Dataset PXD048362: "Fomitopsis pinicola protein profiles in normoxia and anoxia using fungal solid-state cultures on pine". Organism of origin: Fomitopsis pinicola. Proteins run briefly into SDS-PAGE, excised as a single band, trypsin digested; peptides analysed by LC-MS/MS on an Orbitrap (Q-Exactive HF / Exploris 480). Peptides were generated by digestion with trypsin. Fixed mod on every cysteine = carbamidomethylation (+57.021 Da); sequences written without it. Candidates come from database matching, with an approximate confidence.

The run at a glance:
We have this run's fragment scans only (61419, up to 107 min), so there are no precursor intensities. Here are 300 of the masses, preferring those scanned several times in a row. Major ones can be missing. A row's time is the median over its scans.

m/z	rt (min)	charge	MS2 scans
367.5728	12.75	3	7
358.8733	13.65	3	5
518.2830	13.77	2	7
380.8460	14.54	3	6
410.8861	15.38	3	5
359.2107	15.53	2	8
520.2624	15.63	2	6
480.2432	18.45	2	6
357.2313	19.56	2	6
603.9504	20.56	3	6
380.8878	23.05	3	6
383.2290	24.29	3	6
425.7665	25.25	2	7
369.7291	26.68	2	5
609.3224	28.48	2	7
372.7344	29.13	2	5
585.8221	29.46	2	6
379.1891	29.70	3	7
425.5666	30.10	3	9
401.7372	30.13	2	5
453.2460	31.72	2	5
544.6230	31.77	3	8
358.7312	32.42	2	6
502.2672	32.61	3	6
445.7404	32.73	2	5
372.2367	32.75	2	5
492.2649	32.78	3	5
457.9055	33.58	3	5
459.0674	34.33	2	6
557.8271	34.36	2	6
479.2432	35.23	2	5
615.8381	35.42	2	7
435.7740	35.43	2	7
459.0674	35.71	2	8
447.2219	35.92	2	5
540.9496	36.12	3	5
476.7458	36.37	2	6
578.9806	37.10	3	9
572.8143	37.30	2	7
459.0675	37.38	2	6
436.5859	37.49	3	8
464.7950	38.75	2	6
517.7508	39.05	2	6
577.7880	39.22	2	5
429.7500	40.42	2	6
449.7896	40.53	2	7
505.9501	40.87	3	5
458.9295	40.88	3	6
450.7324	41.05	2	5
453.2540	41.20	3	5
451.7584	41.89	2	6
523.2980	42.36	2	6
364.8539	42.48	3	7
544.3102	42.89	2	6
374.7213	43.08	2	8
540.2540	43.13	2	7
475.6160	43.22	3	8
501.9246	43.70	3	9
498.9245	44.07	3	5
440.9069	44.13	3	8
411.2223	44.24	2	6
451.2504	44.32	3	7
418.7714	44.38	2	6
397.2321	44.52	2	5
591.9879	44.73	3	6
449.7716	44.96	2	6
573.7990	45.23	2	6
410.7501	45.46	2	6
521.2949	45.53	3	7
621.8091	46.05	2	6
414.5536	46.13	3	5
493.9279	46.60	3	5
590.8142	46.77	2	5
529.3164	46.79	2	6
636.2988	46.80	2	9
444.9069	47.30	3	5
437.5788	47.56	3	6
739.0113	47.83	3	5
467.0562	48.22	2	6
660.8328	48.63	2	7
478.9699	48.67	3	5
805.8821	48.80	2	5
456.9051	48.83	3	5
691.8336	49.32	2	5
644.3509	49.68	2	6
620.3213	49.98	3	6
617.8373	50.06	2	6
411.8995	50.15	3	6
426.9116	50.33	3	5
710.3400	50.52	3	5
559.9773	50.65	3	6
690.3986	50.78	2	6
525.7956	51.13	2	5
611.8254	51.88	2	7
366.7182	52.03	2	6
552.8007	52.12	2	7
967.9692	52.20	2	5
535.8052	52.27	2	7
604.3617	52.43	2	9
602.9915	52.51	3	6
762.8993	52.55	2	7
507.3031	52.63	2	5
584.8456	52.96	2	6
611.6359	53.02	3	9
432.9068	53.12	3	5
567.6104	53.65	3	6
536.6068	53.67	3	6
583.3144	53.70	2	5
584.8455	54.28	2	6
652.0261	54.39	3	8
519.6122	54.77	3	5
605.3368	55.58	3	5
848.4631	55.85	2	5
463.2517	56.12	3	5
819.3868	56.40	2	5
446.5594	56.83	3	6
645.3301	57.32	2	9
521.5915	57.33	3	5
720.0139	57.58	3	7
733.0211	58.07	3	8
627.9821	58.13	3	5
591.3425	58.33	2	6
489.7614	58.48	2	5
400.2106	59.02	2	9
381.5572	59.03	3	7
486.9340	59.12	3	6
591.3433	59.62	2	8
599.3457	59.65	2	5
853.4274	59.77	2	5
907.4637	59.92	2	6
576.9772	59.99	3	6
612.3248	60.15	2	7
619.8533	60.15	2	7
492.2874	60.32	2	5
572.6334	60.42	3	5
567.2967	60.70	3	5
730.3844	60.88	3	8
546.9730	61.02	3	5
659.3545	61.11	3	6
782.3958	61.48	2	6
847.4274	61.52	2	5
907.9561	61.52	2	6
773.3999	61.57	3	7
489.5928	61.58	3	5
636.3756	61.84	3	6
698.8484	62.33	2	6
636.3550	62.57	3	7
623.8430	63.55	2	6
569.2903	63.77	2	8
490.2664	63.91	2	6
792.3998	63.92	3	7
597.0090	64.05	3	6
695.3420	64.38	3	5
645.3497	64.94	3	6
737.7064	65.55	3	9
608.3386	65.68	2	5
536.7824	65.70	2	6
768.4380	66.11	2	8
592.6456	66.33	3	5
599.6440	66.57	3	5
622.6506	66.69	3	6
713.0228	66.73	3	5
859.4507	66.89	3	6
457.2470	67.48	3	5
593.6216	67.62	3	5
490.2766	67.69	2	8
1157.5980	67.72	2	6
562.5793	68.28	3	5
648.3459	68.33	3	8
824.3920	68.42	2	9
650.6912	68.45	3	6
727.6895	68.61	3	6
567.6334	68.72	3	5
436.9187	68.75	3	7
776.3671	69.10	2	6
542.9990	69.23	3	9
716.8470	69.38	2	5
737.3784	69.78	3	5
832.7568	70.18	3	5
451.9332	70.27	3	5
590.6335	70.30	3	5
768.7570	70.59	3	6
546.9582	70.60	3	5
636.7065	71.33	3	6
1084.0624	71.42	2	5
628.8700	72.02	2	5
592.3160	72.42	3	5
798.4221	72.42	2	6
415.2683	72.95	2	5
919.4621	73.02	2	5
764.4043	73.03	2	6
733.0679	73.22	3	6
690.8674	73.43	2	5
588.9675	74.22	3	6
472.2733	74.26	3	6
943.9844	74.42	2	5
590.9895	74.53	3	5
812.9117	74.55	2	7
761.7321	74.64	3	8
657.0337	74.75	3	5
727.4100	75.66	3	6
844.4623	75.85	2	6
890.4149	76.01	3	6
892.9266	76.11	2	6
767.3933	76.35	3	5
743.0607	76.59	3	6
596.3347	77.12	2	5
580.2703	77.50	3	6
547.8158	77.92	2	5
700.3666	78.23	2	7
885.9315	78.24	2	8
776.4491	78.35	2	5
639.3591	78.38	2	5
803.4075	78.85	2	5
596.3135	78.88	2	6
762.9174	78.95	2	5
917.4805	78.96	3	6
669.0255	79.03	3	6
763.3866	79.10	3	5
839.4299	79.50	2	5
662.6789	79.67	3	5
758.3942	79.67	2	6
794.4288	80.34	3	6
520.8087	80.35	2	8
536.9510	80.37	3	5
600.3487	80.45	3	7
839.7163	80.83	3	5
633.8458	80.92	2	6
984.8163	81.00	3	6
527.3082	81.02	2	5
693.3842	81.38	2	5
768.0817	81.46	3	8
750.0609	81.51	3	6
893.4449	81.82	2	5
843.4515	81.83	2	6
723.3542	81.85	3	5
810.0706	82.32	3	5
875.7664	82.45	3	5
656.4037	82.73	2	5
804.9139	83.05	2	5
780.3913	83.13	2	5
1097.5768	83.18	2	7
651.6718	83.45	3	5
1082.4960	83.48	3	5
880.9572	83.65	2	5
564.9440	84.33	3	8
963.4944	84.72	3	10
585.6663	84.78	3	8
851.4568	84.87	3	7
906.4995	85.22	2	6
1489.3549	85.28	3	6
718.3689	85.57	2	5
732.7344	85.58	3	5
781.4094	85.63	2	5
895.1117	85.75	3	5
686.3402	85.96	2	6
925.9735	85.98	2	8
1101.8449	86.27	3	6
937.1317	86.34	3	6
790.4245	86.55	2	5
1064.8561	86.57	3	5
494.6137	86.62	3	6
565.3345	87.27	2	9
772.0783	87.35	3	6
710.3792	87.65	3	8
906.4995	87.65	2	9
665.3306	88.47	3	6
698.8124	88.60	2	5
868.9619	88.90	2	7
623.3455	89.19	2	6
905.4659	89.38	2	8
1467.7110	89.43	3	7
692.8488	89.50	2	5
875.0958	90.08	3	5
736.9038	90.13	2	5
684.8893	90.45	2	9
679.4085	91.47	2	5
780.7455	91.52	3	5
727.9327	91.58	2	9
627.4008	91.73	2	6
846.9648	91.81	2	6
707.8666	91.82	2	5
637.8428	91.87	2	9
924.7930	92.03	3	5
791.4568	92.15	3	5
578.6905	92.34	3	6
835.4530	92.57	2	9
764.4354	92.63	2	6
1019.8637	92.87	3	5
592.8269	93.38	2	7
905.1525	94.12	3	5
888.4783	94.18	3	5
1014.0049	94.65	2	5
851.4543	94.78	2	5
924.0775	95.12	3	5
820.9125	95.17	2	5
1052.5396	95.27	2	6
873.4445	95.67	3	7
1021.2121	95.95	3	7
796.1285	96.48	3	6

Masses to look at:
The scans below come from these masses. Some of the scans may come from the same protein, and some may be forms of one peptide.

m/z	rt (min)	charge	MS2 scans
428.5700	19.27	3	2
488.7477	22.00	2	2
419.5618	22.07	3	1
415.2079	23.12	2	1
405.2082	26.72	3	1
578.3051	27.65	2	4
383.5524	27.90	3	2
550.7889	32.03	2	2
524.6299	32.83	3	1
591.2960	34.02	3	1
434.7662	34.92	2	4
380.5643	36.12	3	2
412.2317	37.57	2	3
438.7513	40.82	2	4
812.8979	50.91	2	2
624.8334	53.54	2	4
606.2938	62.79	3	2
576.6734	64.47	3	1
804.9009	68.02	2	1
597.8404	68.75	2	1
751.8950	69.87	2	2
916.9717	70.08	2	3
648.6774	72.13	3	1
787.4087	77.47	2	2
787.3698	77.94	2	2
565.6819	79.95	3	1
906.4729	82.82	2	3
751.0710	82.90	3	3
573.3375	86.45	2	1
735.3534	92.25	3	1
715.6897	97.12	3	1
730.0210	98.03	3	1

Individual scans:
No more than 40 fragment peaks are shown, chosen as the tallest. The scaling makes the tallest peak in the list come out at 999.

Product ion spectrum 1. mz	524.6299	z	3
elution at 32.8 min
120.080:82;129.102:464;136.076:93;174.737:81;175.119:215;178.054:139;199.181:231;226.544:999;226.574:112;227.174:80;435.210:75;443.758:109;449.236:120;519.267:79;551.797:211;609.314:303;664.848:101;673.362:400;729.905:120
Peak assignments:
y1	175.119
y7++	443.758
y9++	551.797
y10++	609.314
y11++	673.362
y12++	729.905
b2	227.174
y11-NH3++	664.848
a2	199.181
First choice: LLKDTDEIAEIRR, probability 99%
Protein: Aminopeptidase P N-terminal domain-containing protein (FOMPIDRAFT_1122645, S8E5N1, Fomitopsis schrenkii)

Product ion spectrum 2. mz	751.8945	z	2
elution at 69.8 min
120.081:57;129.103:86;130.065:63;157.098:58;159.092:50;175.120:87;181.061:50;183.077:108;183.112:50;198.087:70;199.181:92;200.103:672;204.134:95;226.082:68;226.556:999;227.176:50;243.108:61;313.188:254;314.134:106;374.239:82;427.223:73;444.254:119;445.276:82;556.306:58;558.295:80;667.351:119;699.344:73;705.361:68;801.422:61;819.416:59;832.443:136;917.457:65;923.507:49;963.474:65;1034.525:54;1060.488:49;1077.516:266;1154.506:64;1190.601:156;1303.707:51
Peak assignments:
y2	204.134
y4	374.239
y5	445.276
y9	963.474
y10	1077.516
y11	1190.601
b2	200.103
b3	313.188
y1-H2O	129.103
y6-NH3	556.306
y10-NH3	1060.488
b2-NH3	183.077
internal LI-CO	199.181
internal LI	227.176
First choice: AQLINMMQQAGLGK, probability 99%
Protein: Vesicular-fusion protein SEC18 (FOMPIDRAFT_1037363, S8E611, Fomitopsis schrenkii)

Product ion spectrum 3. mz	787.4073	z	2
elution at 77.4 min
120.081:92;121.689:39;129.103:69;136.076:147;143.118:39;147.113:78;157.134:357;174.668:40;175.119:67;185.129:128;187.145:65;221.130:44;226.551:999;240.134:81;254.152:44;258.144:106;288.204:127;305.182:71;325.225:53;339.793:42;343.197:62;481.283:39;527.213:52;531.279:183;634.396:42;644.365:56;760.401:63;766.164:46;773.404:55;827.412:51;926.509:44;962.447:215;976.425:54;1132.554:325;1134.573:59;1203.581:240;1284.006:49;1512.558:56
Peak assignments:
y1	175.119
y2	288.204
y8	962.447
y10	1132.554
y11	1203.581
b3	258.144
b3-H2O	240.134
b6-H2O	481.283
a2	129.103
internal GTLA	343.197
First choice: VGTLAGISDDIEDLR, probability 90%
Protein: Vesicular-fusion protein SEC18 (FOMPIDRAFT_1037363, S8E611, Fomitopsis schrenkii)

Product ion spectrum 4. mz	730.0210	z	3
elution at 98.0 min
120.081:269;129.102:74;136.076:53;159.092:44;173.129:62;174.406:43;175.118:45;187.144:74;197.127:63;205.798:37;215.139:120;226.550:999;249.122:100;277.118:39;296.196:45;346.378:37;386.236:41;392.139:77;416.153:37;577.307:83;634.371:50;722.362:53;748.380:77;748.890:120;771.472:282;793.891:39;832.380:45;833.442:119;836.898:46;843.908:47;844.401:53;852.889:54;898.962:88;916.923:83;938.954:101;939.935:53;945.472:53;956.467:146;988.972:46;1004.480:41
Peak assignments:
y1	175.118
y9++	577.307
y13++	748.380
y15++	833.442
y16++	898.962
y17++	956.467
b2	277.118
b3	392.139
a2	249.122
immonium F	120.081
First choice: FEDMGIGGLDQEFSAIFRR, probability 90%
Protein: Vesicular-fusion protein SEC18 (FOMPIDRAFT_1037363, S8E611, Fomitopsis schrenkii)

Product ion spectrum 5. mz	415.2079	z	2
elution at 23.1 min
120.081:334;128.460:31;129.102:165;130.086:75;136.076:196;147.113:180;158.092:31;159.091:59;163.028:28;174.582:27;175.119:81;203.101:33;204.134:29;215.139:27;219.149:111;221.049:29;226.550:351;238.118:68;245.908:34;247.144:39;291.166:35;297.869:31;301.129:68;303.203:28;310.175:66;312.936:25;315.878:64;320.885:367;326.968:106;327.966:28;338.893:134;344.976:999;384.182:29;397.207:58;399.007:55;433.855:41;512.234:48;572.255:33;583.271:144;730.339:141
Peak assignments:
y1	147.113
y2	310.175
y3	397.207
y4	512.234
y5	583.271
y6	730.339
b2	247.144
y1-H2O	129.102
y1-NH3	130.086
a2	219.149
immonium F	120.081
immonium Y	136.076
First choice: VFADSYK, probability 99%
Protein: Vesicular-fusion protein SEC18 (FOMPIDRAFT_1037363, S8E611, Fomitopsis schrenkii)

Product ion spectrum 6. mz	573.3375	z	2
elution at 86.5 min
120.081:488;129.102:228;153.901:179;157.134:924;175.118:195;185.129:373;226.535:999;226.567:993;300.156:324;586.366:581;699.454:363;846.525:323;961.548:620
Peak assignments:
y1	175.118
y5	586.366
y6	699.454
y7	846.525
y8	961.548
b2	185.129
b3	300.156
a2	157.134
immonium F	120.081
First choice: AIDFLALNLR, probability 99%
Protein: Splicing factor Cactin (DAEQUDRAFT_807535, A0A165U4S8, Daedalea quercina)

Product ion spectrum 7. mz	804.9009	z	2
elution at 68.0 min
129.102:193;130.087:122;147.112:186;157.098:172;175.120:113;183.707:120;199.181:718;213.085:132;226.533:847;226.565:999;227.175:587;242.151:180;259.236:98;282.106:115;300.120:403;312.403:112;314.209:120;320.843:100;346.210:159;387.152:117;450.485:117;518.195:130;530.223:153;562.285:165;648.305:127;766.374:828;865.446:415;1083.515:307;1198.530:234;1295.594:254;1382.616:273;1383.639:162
Peak assignments:
y1	147.112
y3	346.210
y5	562.285
y7	766.374
y8	865.446
y10	1083.515
y11	1198.530
y12	1295.594
y12++	648.305
y13	1382.616
b2	227.175
b3	314.209
y1-H2O	129.102
y1-NH3	130.087
a2	199.181
internal VG	157.098
internal PD	213.085
internal SPD	300.120
internal SPDS	387.152
First choice: LLSPDSMVGFSEAQK, probability 99%
Protein: Vesicular-fusion protein SEC18 (FOMPIDRAFT_1037363, S8E611, Fomitopsis schrenkii)

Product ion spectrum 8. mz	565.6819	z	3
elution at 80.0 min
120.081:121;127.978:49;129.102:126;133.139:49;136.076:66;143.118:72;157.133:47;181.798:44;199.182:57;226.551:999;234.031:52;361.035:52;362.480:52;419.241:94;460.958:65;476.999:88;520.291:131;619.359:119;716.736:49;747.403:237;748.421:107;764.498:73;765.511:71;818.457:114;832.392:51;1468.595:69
Peak assignments:
y3	419.241
y4	520.291
y5	619.359
y8	818.457
b7	764.498
immonium F	120.081
First choice: AKPQILLLAGAVTPFR, probability 90%
Protein: Aminopeptidase P N-terminal domain-containing protein (FOMPIDRAFT_1122645, S8E5N1, Fomitopsis schrenkii)

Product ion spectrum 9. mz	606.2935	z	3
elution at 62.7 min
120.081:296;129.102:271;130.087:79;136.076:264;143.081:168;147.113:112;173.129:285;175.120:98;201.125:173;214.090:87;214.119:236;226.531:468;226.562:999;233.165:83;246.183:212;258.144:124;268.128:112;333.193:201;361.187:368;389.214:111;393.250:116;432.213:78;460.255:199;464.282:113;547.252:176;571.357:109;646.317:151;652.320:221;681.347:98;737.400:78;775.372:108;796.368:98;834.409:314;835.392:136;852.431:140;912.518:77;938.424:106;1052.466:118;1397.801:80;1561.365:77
Peak assignments:
y1	175.120
y4	432.213
y5	547.252
y6	646.317
y8	834.409
y10	1052.466
b6	652.320
b8	852.431
immonium F	120.081
First choice: SRGFGFISMSTVDEAGR, probability 99%
Protein: RRM domain-containing protein (FOMPIDRAFT_1022487, S8EIH4, Fomitopsis schrenkii)

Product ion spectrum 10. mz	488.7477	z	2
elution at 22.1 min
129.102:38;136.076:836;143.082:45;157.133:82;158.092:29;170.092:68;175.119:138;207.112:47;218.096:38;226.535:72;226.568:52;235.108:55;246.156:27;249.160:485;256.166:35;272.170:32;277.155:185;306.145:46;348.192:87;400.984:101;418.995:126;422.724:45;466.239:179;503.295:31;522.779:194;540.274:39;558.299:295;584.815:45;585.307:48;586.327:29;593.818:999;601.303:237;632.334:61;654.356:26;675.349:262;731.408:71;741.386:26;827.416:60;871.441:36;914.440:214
Peak assignments:
y1	175.119
y5	503.295
y6	632.334
y7	731.408
y1-NH3	158.092
y8-H2O++	422.724
a2	218.096
First choice: NMVESAAVR, probability 90%
Protein: 40S ribosomal protein S26 (DAEQUDRAFT_658623, A0A165PMH2, Daedalea quercina)

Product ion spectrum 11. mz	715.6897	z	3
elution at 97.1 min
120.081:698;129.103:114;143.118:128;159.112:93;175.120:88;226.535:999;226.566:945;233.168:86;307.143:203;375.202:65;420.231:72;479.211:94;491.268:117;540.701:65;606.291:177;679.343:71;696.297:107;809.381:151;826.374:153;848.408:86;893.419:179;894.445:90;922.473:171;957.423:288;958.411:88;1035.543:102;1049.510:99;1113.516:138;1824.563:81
Peak assignments:
y2	307.143
y3	420.231
y4	491.268
y5	606.291
y7	848.408
b7	696.297
b8	809.381
b9	922.473
b10	1035.543
y1-H2O	129.103
immonium F	120.081
First choice: GDESGLHIIIFDELDAICK, probability 99%
Protein: Vesicular-fusion protein SEC18 (FOMPIDRAFT_1037363, S8E611, Fomitopsis schrenkii)
Likely also present: GLFGVMM[Oxidation]EVFER, 2+, precursor 715.84. Ions: y1 175.120, b4 375.202, y5 679.343, y6 826.374, y7 957.423, y9 1113.516

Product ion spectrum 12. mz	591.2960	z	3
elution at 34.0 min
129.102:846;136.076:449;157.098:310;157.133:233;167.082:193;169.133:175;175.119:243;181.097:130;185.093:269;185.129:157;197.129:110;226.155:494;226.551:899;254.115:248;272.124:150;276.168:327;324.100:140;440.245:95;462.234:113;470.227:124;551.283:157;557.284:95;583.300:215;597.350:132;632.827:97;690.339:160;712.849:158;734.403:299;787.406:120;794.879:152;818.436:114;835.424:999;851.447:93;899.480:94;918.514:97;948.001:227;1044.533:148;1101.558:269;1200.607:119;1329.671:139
Peak assignments:
y1	175.119
y5	597.350
y6	734.403
y8	918.514
y10++	583.300
y11++	632.827
y12++	712.849
b2	185.129
a2	157.133
immonium Y	136.076
First choice: IAYCVSCAIHSHVVR, probability 99%
Protein: 40S ribosomal protein S26 (DAEQUDRAFT_658623, A0A165PMH2, Daedalea quercina)

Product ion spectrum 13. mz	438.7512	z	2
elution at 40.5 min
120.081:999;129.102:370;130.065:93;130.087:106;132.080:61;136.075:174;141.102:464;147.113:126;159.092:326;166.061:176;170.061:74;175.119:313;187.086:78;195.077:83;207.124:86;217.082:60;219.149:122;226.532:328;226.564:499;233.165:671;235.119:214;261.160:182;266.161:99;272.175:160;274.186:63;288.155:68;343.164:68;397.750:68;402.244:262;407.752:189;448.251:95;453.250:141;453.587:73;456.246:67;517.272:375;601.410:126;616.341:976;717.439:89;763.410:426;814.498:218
Peak assignments:
y1	175.119
y2	274.186
y3	402.244
y4	517.272
y5	616.341
y6	763.410
b2	261.160
a2	233.165
immonium F	120.081
First choice: LFVDQVR, probability 99%
Protein: Vesicular-fusion protein SEC18 (FOMPIDRAFT_1037363, S8E611, Fomitopsis schrenkii)

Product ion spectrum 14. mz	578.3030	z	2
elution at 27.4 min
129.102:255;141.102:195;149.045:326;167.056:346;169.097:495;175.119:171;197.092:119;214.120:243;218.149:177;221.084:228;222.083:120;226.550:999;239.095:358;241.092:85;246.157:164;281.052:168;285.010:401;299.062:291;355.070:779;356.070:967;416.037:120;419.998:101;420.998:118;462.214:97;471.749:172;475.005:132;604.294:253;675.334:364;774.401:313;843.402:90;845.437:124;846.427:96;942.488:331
Peak assignments:
y2	218.149
y4	462.214
y6	604.294
y7	675.334
y8	774.401
y9	845.437
y10	942.488
y10++	471.749
b2	214.120
y1-H2O	129.102
b2-NH3	197.092
First choice: VNPAVAAAEDAK, probability 99%
Protein: 40S ribosomal protein S26 (DAEQUDRAFT_658623, A0A165PMH2, Daedalea quercina)

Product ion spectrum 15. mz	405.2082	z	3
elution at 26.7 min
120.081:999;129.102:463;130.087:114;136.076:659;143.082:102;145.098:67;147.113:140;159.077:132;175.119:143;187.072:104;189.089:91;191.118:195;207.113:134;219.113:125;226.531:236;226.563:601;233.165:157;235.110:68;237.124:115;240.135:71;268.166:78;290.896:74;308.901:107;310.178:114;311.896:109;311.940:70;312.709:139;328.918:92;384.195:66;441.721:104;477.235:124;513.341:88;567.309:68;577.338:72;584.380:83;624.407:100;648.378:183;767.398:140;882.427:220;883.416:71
Peak assignments:
y1	147.113
y2	310.178
y6	767.398
y7	882.427
y7++	441.721
y8++	477.235
y1-H2O	129.102
y1-NH3	130.087
a2	233.165
internal AD-CO	159.077
internal AD	187.072
internal FA-CO	191.118
internal FA	219.113
immonium F	120.081
immonium Y	136.076
First choice: LFADAEKEYK, probability 99%
Protein: Vesicular-fusion protein SEC18 (FOMPIDRAFT_1037363, S8E611, Fomitopsis schrenkii)

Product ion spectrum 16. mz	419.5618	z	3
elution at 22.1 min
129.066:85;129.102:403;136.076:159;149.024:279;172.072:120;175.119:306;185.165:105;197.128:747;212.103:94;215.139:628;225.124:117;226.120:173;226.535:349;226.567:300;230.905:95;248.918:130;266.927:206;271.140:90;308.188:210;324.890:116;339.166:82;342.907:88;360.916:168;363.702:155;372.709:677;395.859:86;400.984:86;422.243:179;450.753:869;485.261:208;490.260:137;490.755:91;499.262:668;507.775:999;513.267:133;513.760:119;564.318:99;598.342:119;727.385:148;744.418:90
Peak assignments:
y1	175.119
y5++	308.188
y6	744.418
y6++	372.709
y7++	422.243
y8++	450.753
y9++	507.775
y10++	564.318
b5	513.267
y4-NH3	485.261
y5-NH3	598.342
y6-NH3	727.385
y6-H2O++	363.702
y9-NH3++	499.262
b2-H2O	225.124
b3-H2O	339.166
a2	215.139
internal NG	172.072
internal NGV	271.140
First choice: ELNGVELNGRR, probability 99%
Protein: RRM domain-containing protein (FOMPIDRAFT_1022487, S8EIH4, Fomitopsis schrenkii)

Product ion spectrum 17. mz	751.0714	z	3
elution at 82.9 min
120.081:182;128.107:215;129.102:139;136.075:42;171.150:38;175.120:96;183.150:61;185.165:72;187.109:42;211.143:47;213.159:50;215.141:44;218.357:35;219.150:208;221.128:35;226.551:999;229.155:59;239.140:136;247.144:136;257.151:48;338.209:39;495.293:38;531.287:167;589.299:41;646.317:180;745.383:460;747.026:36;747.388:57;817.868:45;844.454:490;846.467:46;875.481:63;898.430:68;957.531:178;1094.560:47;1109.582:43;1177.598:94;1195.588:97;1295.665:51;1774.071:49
Peak assignments:
y1	175.120
y4	531.287
y5	646.317
y6	745.383
y7	844.454
y8	957.531
b2	247.144
b8	898.430
b11	1195.588
b11-H2O	1177.598
b11-H2O++	589.299
a2	219.150
internal PL-CO	183.150
internal VI-CO	185.165
internal SV	187.109
internal PL	211.143
internal VI	213.159
immonium F	120.081
immonium Y	136.075
First choice: VFADSYKSPLSVIVVDNIER, probability 90%
Protein: Vesicular-fusion protein SEC18 (FOMPIDRAFT_1037363, S8E611, Fomitopsis schrenkii)

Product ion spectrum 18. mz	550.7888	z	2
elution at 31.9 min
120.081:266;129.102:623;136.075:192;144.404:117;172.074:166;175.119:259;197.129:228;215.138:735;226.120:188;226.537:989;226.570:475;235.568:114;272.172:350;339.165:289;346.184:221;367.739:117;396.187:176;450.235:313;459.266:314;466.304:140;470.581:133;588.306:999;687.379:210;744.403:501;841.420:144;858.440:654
Peak assignments:
y1	175.119
y3	346.184
y4	459.266
y5	588.306
y6	687.379
y7	744.403
y8	858.440
y8-NH3	841.420
b3-H2O	339.165
b4-H2O	396.187
a2	215.138
First choice: ELNGVELNGR, probability 99%
Protein: RRM domain-containing protein (FOMPIDRAFT_1022487, S8EIH4, Fomitopsis schrenkii)

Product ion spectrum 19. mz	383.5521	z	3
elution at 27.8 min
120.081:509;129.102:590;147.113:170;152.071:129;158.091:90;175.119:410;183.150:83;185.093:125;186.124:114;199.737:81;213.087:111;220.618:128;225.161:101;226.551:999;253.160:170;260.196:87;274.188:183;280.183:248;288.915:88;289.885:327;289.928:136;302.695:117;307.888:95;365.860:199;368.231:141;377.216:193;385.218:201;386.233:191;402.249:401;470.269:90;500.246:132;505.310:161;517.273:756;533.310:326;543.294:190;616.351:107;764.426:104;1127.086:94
Compared with scan 13, this peptide measures about 272.15 Da heavier. Shared peaks include that scan's y1, y2, y3 and y4. Moved by the same mass: that scan's b2 to 533.310 (b5 here).
Peak assignments:
y1	175.119
y2	274.188
y3	402.249
y4	517.273
b5	533.310
y1-NH3	158.091
y3-NH3	385.218
y4-NH3	500.246
b4-H2O	368.231
internal GK	186.124
immonium F	120.081
First choice: SGKLFVDQVR, probability 99%
Protein: Vesicular-fusion protein SEC18 (FOMPIDRAFT_1037363, S8E611, Fomitopsis schrenkii)

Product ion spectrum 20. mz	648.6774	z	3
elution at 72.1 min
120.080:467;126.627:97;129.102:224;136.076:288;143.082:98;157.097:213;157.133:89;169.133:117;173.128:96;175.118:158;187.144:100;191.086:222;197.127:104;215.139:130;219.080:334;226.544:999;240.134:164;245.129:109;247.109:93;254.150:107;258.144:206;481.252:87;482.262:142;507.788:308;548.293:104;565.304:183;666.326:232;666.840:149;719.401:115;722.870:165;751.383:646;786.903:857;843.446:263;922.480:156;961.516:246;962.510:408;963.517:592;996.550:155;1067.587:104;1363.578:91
Peak assignments:
y1	175.118
y8++	507.788
y9++	565.304
y11++	666.326
y12++	722.870
y13++	751.383
y14++	786.903
y15++	843.446
y17++	922.480
b2	157.097
b3	258.144
y8-H2O	996.550
b3-H2O	240.134
a2	129.102
internal TL-CO	187.144
internal TL-H2O	197.127
internal TL	215.139
First choice: VGTLAGISDDIEDLRVNR isolated at M+1, probability 99%
Protein: Vesicular-fusion protein SEC18 (FOMPIDRAFT_1037363, S8E611, Fomitopsis schrenkii)

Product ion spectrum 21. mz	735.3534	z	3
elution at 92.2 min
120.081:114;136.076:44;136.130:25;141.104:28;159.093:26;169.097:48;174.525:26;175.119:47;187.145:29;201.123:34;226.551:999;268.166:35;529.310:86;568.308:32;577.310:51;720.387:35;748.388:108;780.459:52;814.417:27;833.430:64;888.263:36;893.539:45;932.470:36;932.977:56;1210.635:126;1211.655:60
Against scan 4, this peptide measures about 16.00 Da heavier. Shared peaks include that scan's y1, y9++, y13++ and y15++.
Peak assignments:
y1	175.119
y9++	577.310
y13++	748.388
y15++	833.430
y9-H2O++	568.308
immonium F	120.081
First choice: FEDM[Oxidation]GIGGLDQEFSAIFRR, probability 60%; or something else, probability 40%
Protein: Vesicular-fusion protein SEC18 (FOMPIDRAFT_1037363, S8E611, Fomitopsis schrenkii), if the peptide is right

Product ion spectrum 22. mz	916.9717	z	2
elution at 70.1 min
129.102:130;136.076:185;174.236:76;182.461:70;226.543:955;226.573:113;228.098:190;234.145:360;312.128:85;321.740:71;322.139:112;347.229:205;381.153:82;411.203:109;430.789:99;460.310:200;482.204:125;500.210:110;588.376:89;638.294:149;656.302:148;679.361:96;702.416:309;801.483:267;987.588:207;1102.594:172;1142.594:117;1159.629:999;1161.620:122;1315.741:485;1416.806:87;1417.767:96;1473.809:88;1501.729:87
Peak assignments:
y2	234.145
y3	347.229
y4	460.310
y5	588.376
y6	702.416
y7	801.483
y9	987.588
y10	1102.594
y11	1159.629
y13	1315.741
y15	1473.809
y1-H2O	129.102
y11-NH3	1142.594
b3-H2O	228.098
b7-H2O	500.210
b9-H2O	656.302
First choice: GSTGGGTGVGDSVVNQLLSK, probability 99%
Protein: Vesicular-fusion protein SEC18 (FOMPIDRAFT_1037363, S8E611, Fomitopsis schrenkii)

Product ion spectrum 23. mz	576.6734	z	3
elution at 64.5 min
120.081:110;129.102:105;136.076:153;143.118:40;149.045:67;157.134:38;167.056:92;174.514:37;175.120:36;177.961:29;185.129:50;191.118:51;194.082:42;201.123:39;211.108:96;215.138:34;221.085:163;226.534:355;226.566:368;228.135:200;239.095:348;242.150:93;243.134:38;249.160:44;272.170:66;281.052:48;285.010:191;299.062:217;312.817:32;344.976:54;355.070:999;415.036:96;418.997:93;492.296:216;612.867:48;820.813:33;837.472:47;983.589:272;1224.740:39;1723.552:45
Peak assignments:
y9	983.589
y9++	492.296
y12	1224.740
y12++	612.867
b2	228.135
y1-H2O	129.102
b2-NH3	211.108
immonium Y	136.076
First choice: VQYLGALPGAIKEQLK, probability 60%; or something else, probability 40%
Protein: Aminopeptidase P N-terminal domain-containing protein (FOMPIDRAFT_1122645, S8E5N1, Fomitopsis schrenkii), if the peptide is right

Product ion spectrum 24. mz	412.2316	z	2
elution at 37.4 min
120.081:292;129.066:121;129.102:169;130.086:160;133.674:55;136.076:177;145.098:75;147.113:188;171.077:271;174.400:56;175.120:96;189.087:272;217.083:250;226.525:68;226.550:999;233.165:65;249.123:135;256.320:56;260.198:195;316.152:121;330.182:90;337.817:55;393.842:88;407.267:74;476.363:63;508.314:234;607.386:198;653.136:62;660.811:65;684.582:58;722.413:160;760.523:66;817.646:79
Peak assignments:
y1	147.113
y2	260.198
y3	407.267
y4	508.314
y5	607.386
y6	722.413
b2	217.083
b3	316.152
y1-H2O	129.102
y1-NH3	130.086
a2	189.087
internal TF	249.123
immonium F	120.081
First choice: TDVTFIK, probability 99%
Protein: Vesicular-fusion protein SEC18 (FOMPIDRAFT_1037363, S8E611, Fomitopsis schrenkii)

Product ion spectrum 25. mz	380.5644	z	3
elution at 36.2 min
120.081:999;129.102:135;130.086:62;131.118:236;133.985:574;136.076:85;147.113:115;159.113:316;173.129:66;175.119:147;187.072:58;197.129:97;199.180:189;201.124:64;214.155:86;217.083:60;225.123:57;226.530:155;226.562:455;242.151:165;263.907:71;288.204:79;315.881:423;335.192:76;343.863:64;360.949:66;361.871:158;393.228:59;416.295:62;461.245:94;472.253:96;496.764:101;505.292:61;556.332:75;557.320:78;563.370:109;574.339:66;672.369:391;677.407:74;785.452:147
Peak assignments:
y1	147.113
y3	335.192
y4	472.253
y6	672.369
y7	785.452
y7++	393.228
b2	242.151
y1-H2O	129.102
y1-NH3	130.086
y9-NH3++	505.292
b2-NH3	225.123
a2	214.155
First choice: LQIISIHTSK, probability 99%
Protein: Vesicular-fusion protein SEC18 (FOMPIDRAFT_1037363, S8E611, Fomitopsis schrenkii)

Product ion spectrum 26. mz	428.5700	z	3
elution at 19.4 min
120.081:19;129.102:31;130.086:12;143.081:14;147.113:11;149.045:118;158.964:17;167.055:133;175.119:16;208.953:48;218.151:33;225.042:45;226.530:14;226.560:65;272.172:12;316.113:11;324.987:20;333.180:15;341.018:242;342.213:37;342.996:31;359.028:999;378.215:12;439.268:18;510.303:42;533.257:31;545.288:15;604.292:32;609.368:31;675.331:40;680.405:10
Against scan 14, this peptide measures about 128.10 Da heavier. Shared peaks include that scan's y2, y6 and y7. Shifted by that mass: that scan's b2 to 342.213 (b3 here).
Peak assignments:
y1	147.113
y2	218.151
y3	333.180
y5	533.257
y6	604.292
y7	675.331
b3	342.213
b4	439.268
b5	510.303
b6	609.368
b7	680.405
y1-H2O	129.102
y1-NH3	130.086
First choice: KVNPAVAAAEDAK, probability 90%
Protein: 40S ribosomal protein S26 (DAEQUDRAFT_658623, A0A165PMH2, Daedalea quercina)

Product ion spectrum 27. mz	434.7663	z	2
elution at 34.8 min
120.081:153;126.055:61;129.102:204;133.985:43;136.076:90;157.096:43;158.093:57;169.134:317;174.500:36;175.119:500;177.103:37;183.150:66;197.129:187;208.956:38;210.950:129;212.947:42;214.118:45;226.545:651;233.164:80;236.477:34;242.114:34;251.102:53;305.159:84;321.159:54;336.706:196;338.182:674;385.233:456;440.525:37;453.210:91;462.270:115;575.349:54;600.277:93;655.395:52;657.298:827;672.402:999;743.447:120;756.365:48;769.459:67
Peak assignments:
y1	175.119
y4	462.270
y5	575.349
y6	672.402
y6++	336.706
y7	769.459
y7++	385.233
b2	197.129
y1-NH3	158.093
a2	169.134
First choice: VPPISSLR, probability 99%
Protein: Vesicular-fusion protein SEC18 (FOMPIDRAFT_1037363, S8E611, Fomitopsis schrenkii)

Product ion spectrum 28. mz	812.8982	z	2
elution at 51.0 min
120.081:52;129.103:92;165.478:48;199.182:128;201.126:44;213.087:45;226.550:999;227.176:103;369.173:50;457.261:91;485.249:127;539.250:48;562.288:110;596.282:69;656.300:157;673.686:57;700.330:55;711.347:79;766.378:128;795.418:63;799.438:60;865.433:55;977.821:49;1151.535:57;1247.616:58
Relative to scan 7, the neutral mass is about 15.99 Da heavier. Recurring here: scan 7's b2, y5 and y7. Shifted by that mass, divided by the ion's charge: that scan's y12++ to 656.300.
Peak assignments:
y5	562.288
y7	766.378
y12++	656.300
b2	227.176
y1-H2O	129.103
a2	199.182
immonium F	120.081
First choice: LLSPDSM[Oxidation]VGFSEAQK, probability 90%
Protein: Vesicular-fusion protein SEC18 (FOMPIDRAFT_1037363, S8E611, Fomitopsis schrenkii)

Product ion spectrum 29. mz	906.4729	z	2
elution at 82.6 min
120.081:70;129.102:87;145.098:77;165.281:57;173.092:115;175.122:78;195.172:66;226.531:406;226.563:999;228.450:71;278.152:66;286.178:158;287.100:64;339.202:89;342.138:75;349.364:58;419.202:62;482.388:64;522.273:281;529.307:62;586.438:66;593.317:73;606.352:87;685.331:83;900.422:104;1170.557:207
Peak assignments:
y2	278.152
y4	522.273
y5	685.331
y7	900.422
y10	1170.557
b2	173.092
b3	286.178
b6	529.307
y1-H2O	129.102
b4-H2O	339.202
a2	145.098
immonium F	120.081
First choice: TALAATIAQASQYPFMK, probability 99%
Protein: Vesicular-fusion protein SEC18 (FOMPIDRAFT_1037363, S8E611, Fomitopsis schrenkii)

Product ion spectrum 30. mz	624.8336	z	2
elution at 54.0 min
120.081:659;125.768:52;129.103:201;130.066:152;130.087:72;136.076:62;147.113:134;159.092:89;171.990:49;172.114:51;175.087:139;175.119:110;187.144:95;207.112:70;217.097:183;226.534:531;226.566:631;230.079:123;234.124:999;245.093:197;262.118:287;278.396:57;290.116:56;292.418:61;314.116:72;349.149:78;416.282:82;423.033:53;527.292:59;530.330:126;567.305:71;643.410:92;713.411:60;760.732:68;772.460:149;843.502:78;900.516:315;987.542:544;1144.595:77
Peak assignments:
y1	147.113
y4	416.282
y5	530.330
y6	643.410
y7	772.460
y8	843.502
y9	900.516
y10	987.542
b2	262.118
b3	349.149
y1-H2O	129.103
y1-NH3	130.087
b2-NH3	245.093
a2	234.124
immonium F	120.081
First choice: NFSGAEINGLVK, probability 99%
Protein: Vesicular-fusion protein SEC18 (FOMPIDRAFT_1037363, S8E611, Fomitopsis schrenkii)

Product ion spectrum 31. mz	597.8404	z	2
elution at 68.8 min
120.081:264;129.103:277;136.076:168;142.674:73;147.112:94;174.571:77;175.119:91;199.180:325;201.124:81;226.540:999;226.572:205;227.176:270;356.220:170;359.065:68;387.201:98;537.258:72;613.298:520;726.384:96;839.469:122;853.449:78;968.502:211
Peak assignments:
y1	175.119
y3	387.201
y5	613.298
y6	726.384
y7	839.469
y8	968.502
b2	227.176
b3	356.220
a2	199.180
First choice: LIELLPEPDR, probability 99%
Protein: Aminopeptidase P N-terminal domain-containing protein (FOMPIDRAFT_1122645, S8E5N1, Fomitopsis schrenkii)

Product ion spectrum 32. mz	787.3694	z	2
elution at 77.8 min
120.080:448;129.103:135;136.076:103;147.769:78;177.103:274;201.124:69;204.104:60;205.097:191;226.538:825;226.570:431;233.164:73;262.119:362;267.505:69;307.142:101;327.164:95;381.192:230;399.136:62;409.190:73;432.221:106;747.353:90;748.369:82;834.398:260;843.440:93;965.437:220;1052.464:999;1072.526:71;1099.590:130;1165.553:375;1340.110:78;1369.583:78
Relative to scan 9, the neutral mass is about 243.13 Da lighter. Recurring here: that scan's y4, y8 and y10. Shifted by that mass: that scan's b6 to 409.190 (b4 here).
Peak assignments:
y4	432.221
y8	834.398
y9	965.437
y10	1052.464
y11	1165.553
b2	205.097
b3	262.119
b4	409.190
a2	177.103
a4	381.192
internal IS	201.124
immonium F	120.080
First choice: GFGFISMSTVDEAGR, probability 99%
Protein: RRM domain-containing protein (FOMPIDRAFT_1022487, S8EIH4, Fomitopsis schrenkii)

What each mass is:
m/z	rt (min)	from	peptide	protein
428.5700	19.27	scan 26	KVNPAVAAAEDAK	40S ribosomal protein S26 (A0A165PMH2)
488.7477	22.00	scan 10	NMVESAAVR	40S ribosomal protein S26 (A0A165PMH2)
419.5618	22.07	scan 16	ELNGVELNGRR	RRM domain-containing protein (S8EIH4)
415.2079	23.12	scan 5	VFADSYK	Vesicular-fusion protein SEC18 (S8E611)
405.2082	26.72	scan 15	LFADAEKEYK	Vesicular-fusion protein SEC18 (S8E611)
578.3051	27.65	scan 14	VNPAVAAAEDAK	40S ribosomal protein S26 (A0A165PMH2)
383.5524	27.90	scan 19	SGKLFVDQVR	Vesicular-fusion protein SEC18 (S8E611)
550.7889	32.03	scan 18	ELNGVELNGR	RRM domain-containing protein (S8EIH4)
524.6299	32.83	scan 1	LLKDTDEIAEIRR	Aminopeptidase P N-terminal domain-containing protein (S8E5N1)
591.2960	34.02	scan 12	IAYCVSCAIHSHVVR	40S ribosomal protein S26 (A0A165PMH2)
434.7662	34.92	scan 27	VPPISSLR	Vesicular-fusion protein SEC18 (S8E611)
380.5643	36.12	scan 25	LQIISIHTSK	Vesicular-fusion protein SEC18 (S8E611)
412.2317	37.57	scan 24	TDVTFIK	Vesicular-fusion protein SEC18 (S8E611)
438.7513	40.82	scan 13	LFVDQVR	Vesicular-fusion protein SEC18 (S8E611)
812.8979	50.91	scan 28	LLSPDSM[Oxidation]VGFSEAQK	Vesicular-fusion protein SEC18 (S8E611)
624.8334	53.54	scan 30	NFSGAEINGLVK	Vesicular-fusion protein SEC18 (S8E611)
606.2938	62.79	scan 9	SRGFGFISMSTVDEAGR	RRM domain-containing protein (S8EIH4)
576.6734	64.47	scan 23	VQYLGALPGAIKEQLK (uncertain)	Aminopeptidase P N-terminal domain-containing protein (S8E5N1), if the peptide is right
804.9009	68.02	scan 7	LLSPDSMVGFSEAQK	Vesicular-fusion protein SEC18 (S8E611)
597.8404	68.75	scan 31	LIELLPEPDR	Aminopeptidase P N-terminal domain-containing protein (S8E5N1)
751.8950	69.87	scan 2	AQLINMMQQAGLGK	Vesicular-fusion protein SEC18 (S8E611)
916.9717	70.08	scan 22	GSTGGGTGVGDSVVNQLLSK	Vesicular-fusion protein SEC18 (S8E611)
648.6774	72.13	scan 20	VGTLAGISDDIEDLRVNR isolated at M+1	Vesicular-fusion protein SEC18 (S8E611)
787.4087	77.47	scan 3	VGTLAGISDDIEDLR	Vesicular-fusion protein SEC18 (S8E611)
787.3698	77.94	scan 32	GFGFISMSTVDEAGR	RRM domain-containing protein (S8EIH4)
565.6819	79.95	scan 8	AKPQILLLAGAVTPFR	Aminopeptidase P N-terminal domain-containing protein (S8E5N1)
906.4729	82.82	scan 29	TALAATIAQASQYPFMK	Vesicular-fusion protein SEC18 (S8E611)
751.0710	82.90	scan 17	VFADSYKSPLSVIVVDNIER	Vesicular-fusion protein SEC18 (S8E611)
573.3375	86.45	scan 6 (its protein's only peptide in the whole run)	AIDFLALNLR	Splicing factor Cactin (A0A165U4S8) (rests on one peptide)
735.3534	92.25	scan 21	FEDM[Oxidation]GIGGLDQEFSAIFRR (uncertain)	Vesicular-fusion protein SEC18 (S8E611), if the peptide is right
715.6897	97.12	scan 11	GDESGLHIIIFDELDAICK	Vesicular-fusion protein SEC18 (S8E611)
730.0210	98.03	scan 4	FEDMGIGGLDQEFSAIFRR	Vesicular-fusion protein SEC18 (S8E611)

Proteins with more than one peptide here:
- Scans 1, 8 and 31: 3 peptides of Aminopeptidase P N-terminal domain-containing protein (FOMPIDRAFT_1122645, S8E5N1, Fomitopsis schrenkii). These scans cover residues 15-40 and 181-193 of its 513 residues. Scan 23 may belong here too.
- Scans 2, 3, 4, 5, 7, 11, 13, 15, 17, 19, 20, 22, 24, 25, 27, 28, 29 and 30: 17 peptides of Vesicular-fusion protein SEC18 (FOMPIDRAFT_1037363, S8E611, Fomitopsis schrenkii). These scans cover residues 239-245, 272-290, 362-371, 374-392, 395-414, 461-470, 492-503, 516-533, 575-584, 605-636, 643-662, 722-729 and 748-761 of its 807 residues. Scan 21 may belong here too.
- Scans 9, 16, 18 and 32: 4 peptides of RRM domain-containing protein (FOMPIDRAFT_1022487, S8EIH4, Fomitopsis schrenkii). These scans cover residues 115-131 and 135-145 of its 273 residues.
- Scans 10, 12, 14 and 26: 4 peptides of 40S ribosomal protein S26 (DAEQUDRAFT_658623, A0A165PMH2, Daedalea quercina). These scans cover residues 43-51, 71-85 and 108-120 of its 120 residues.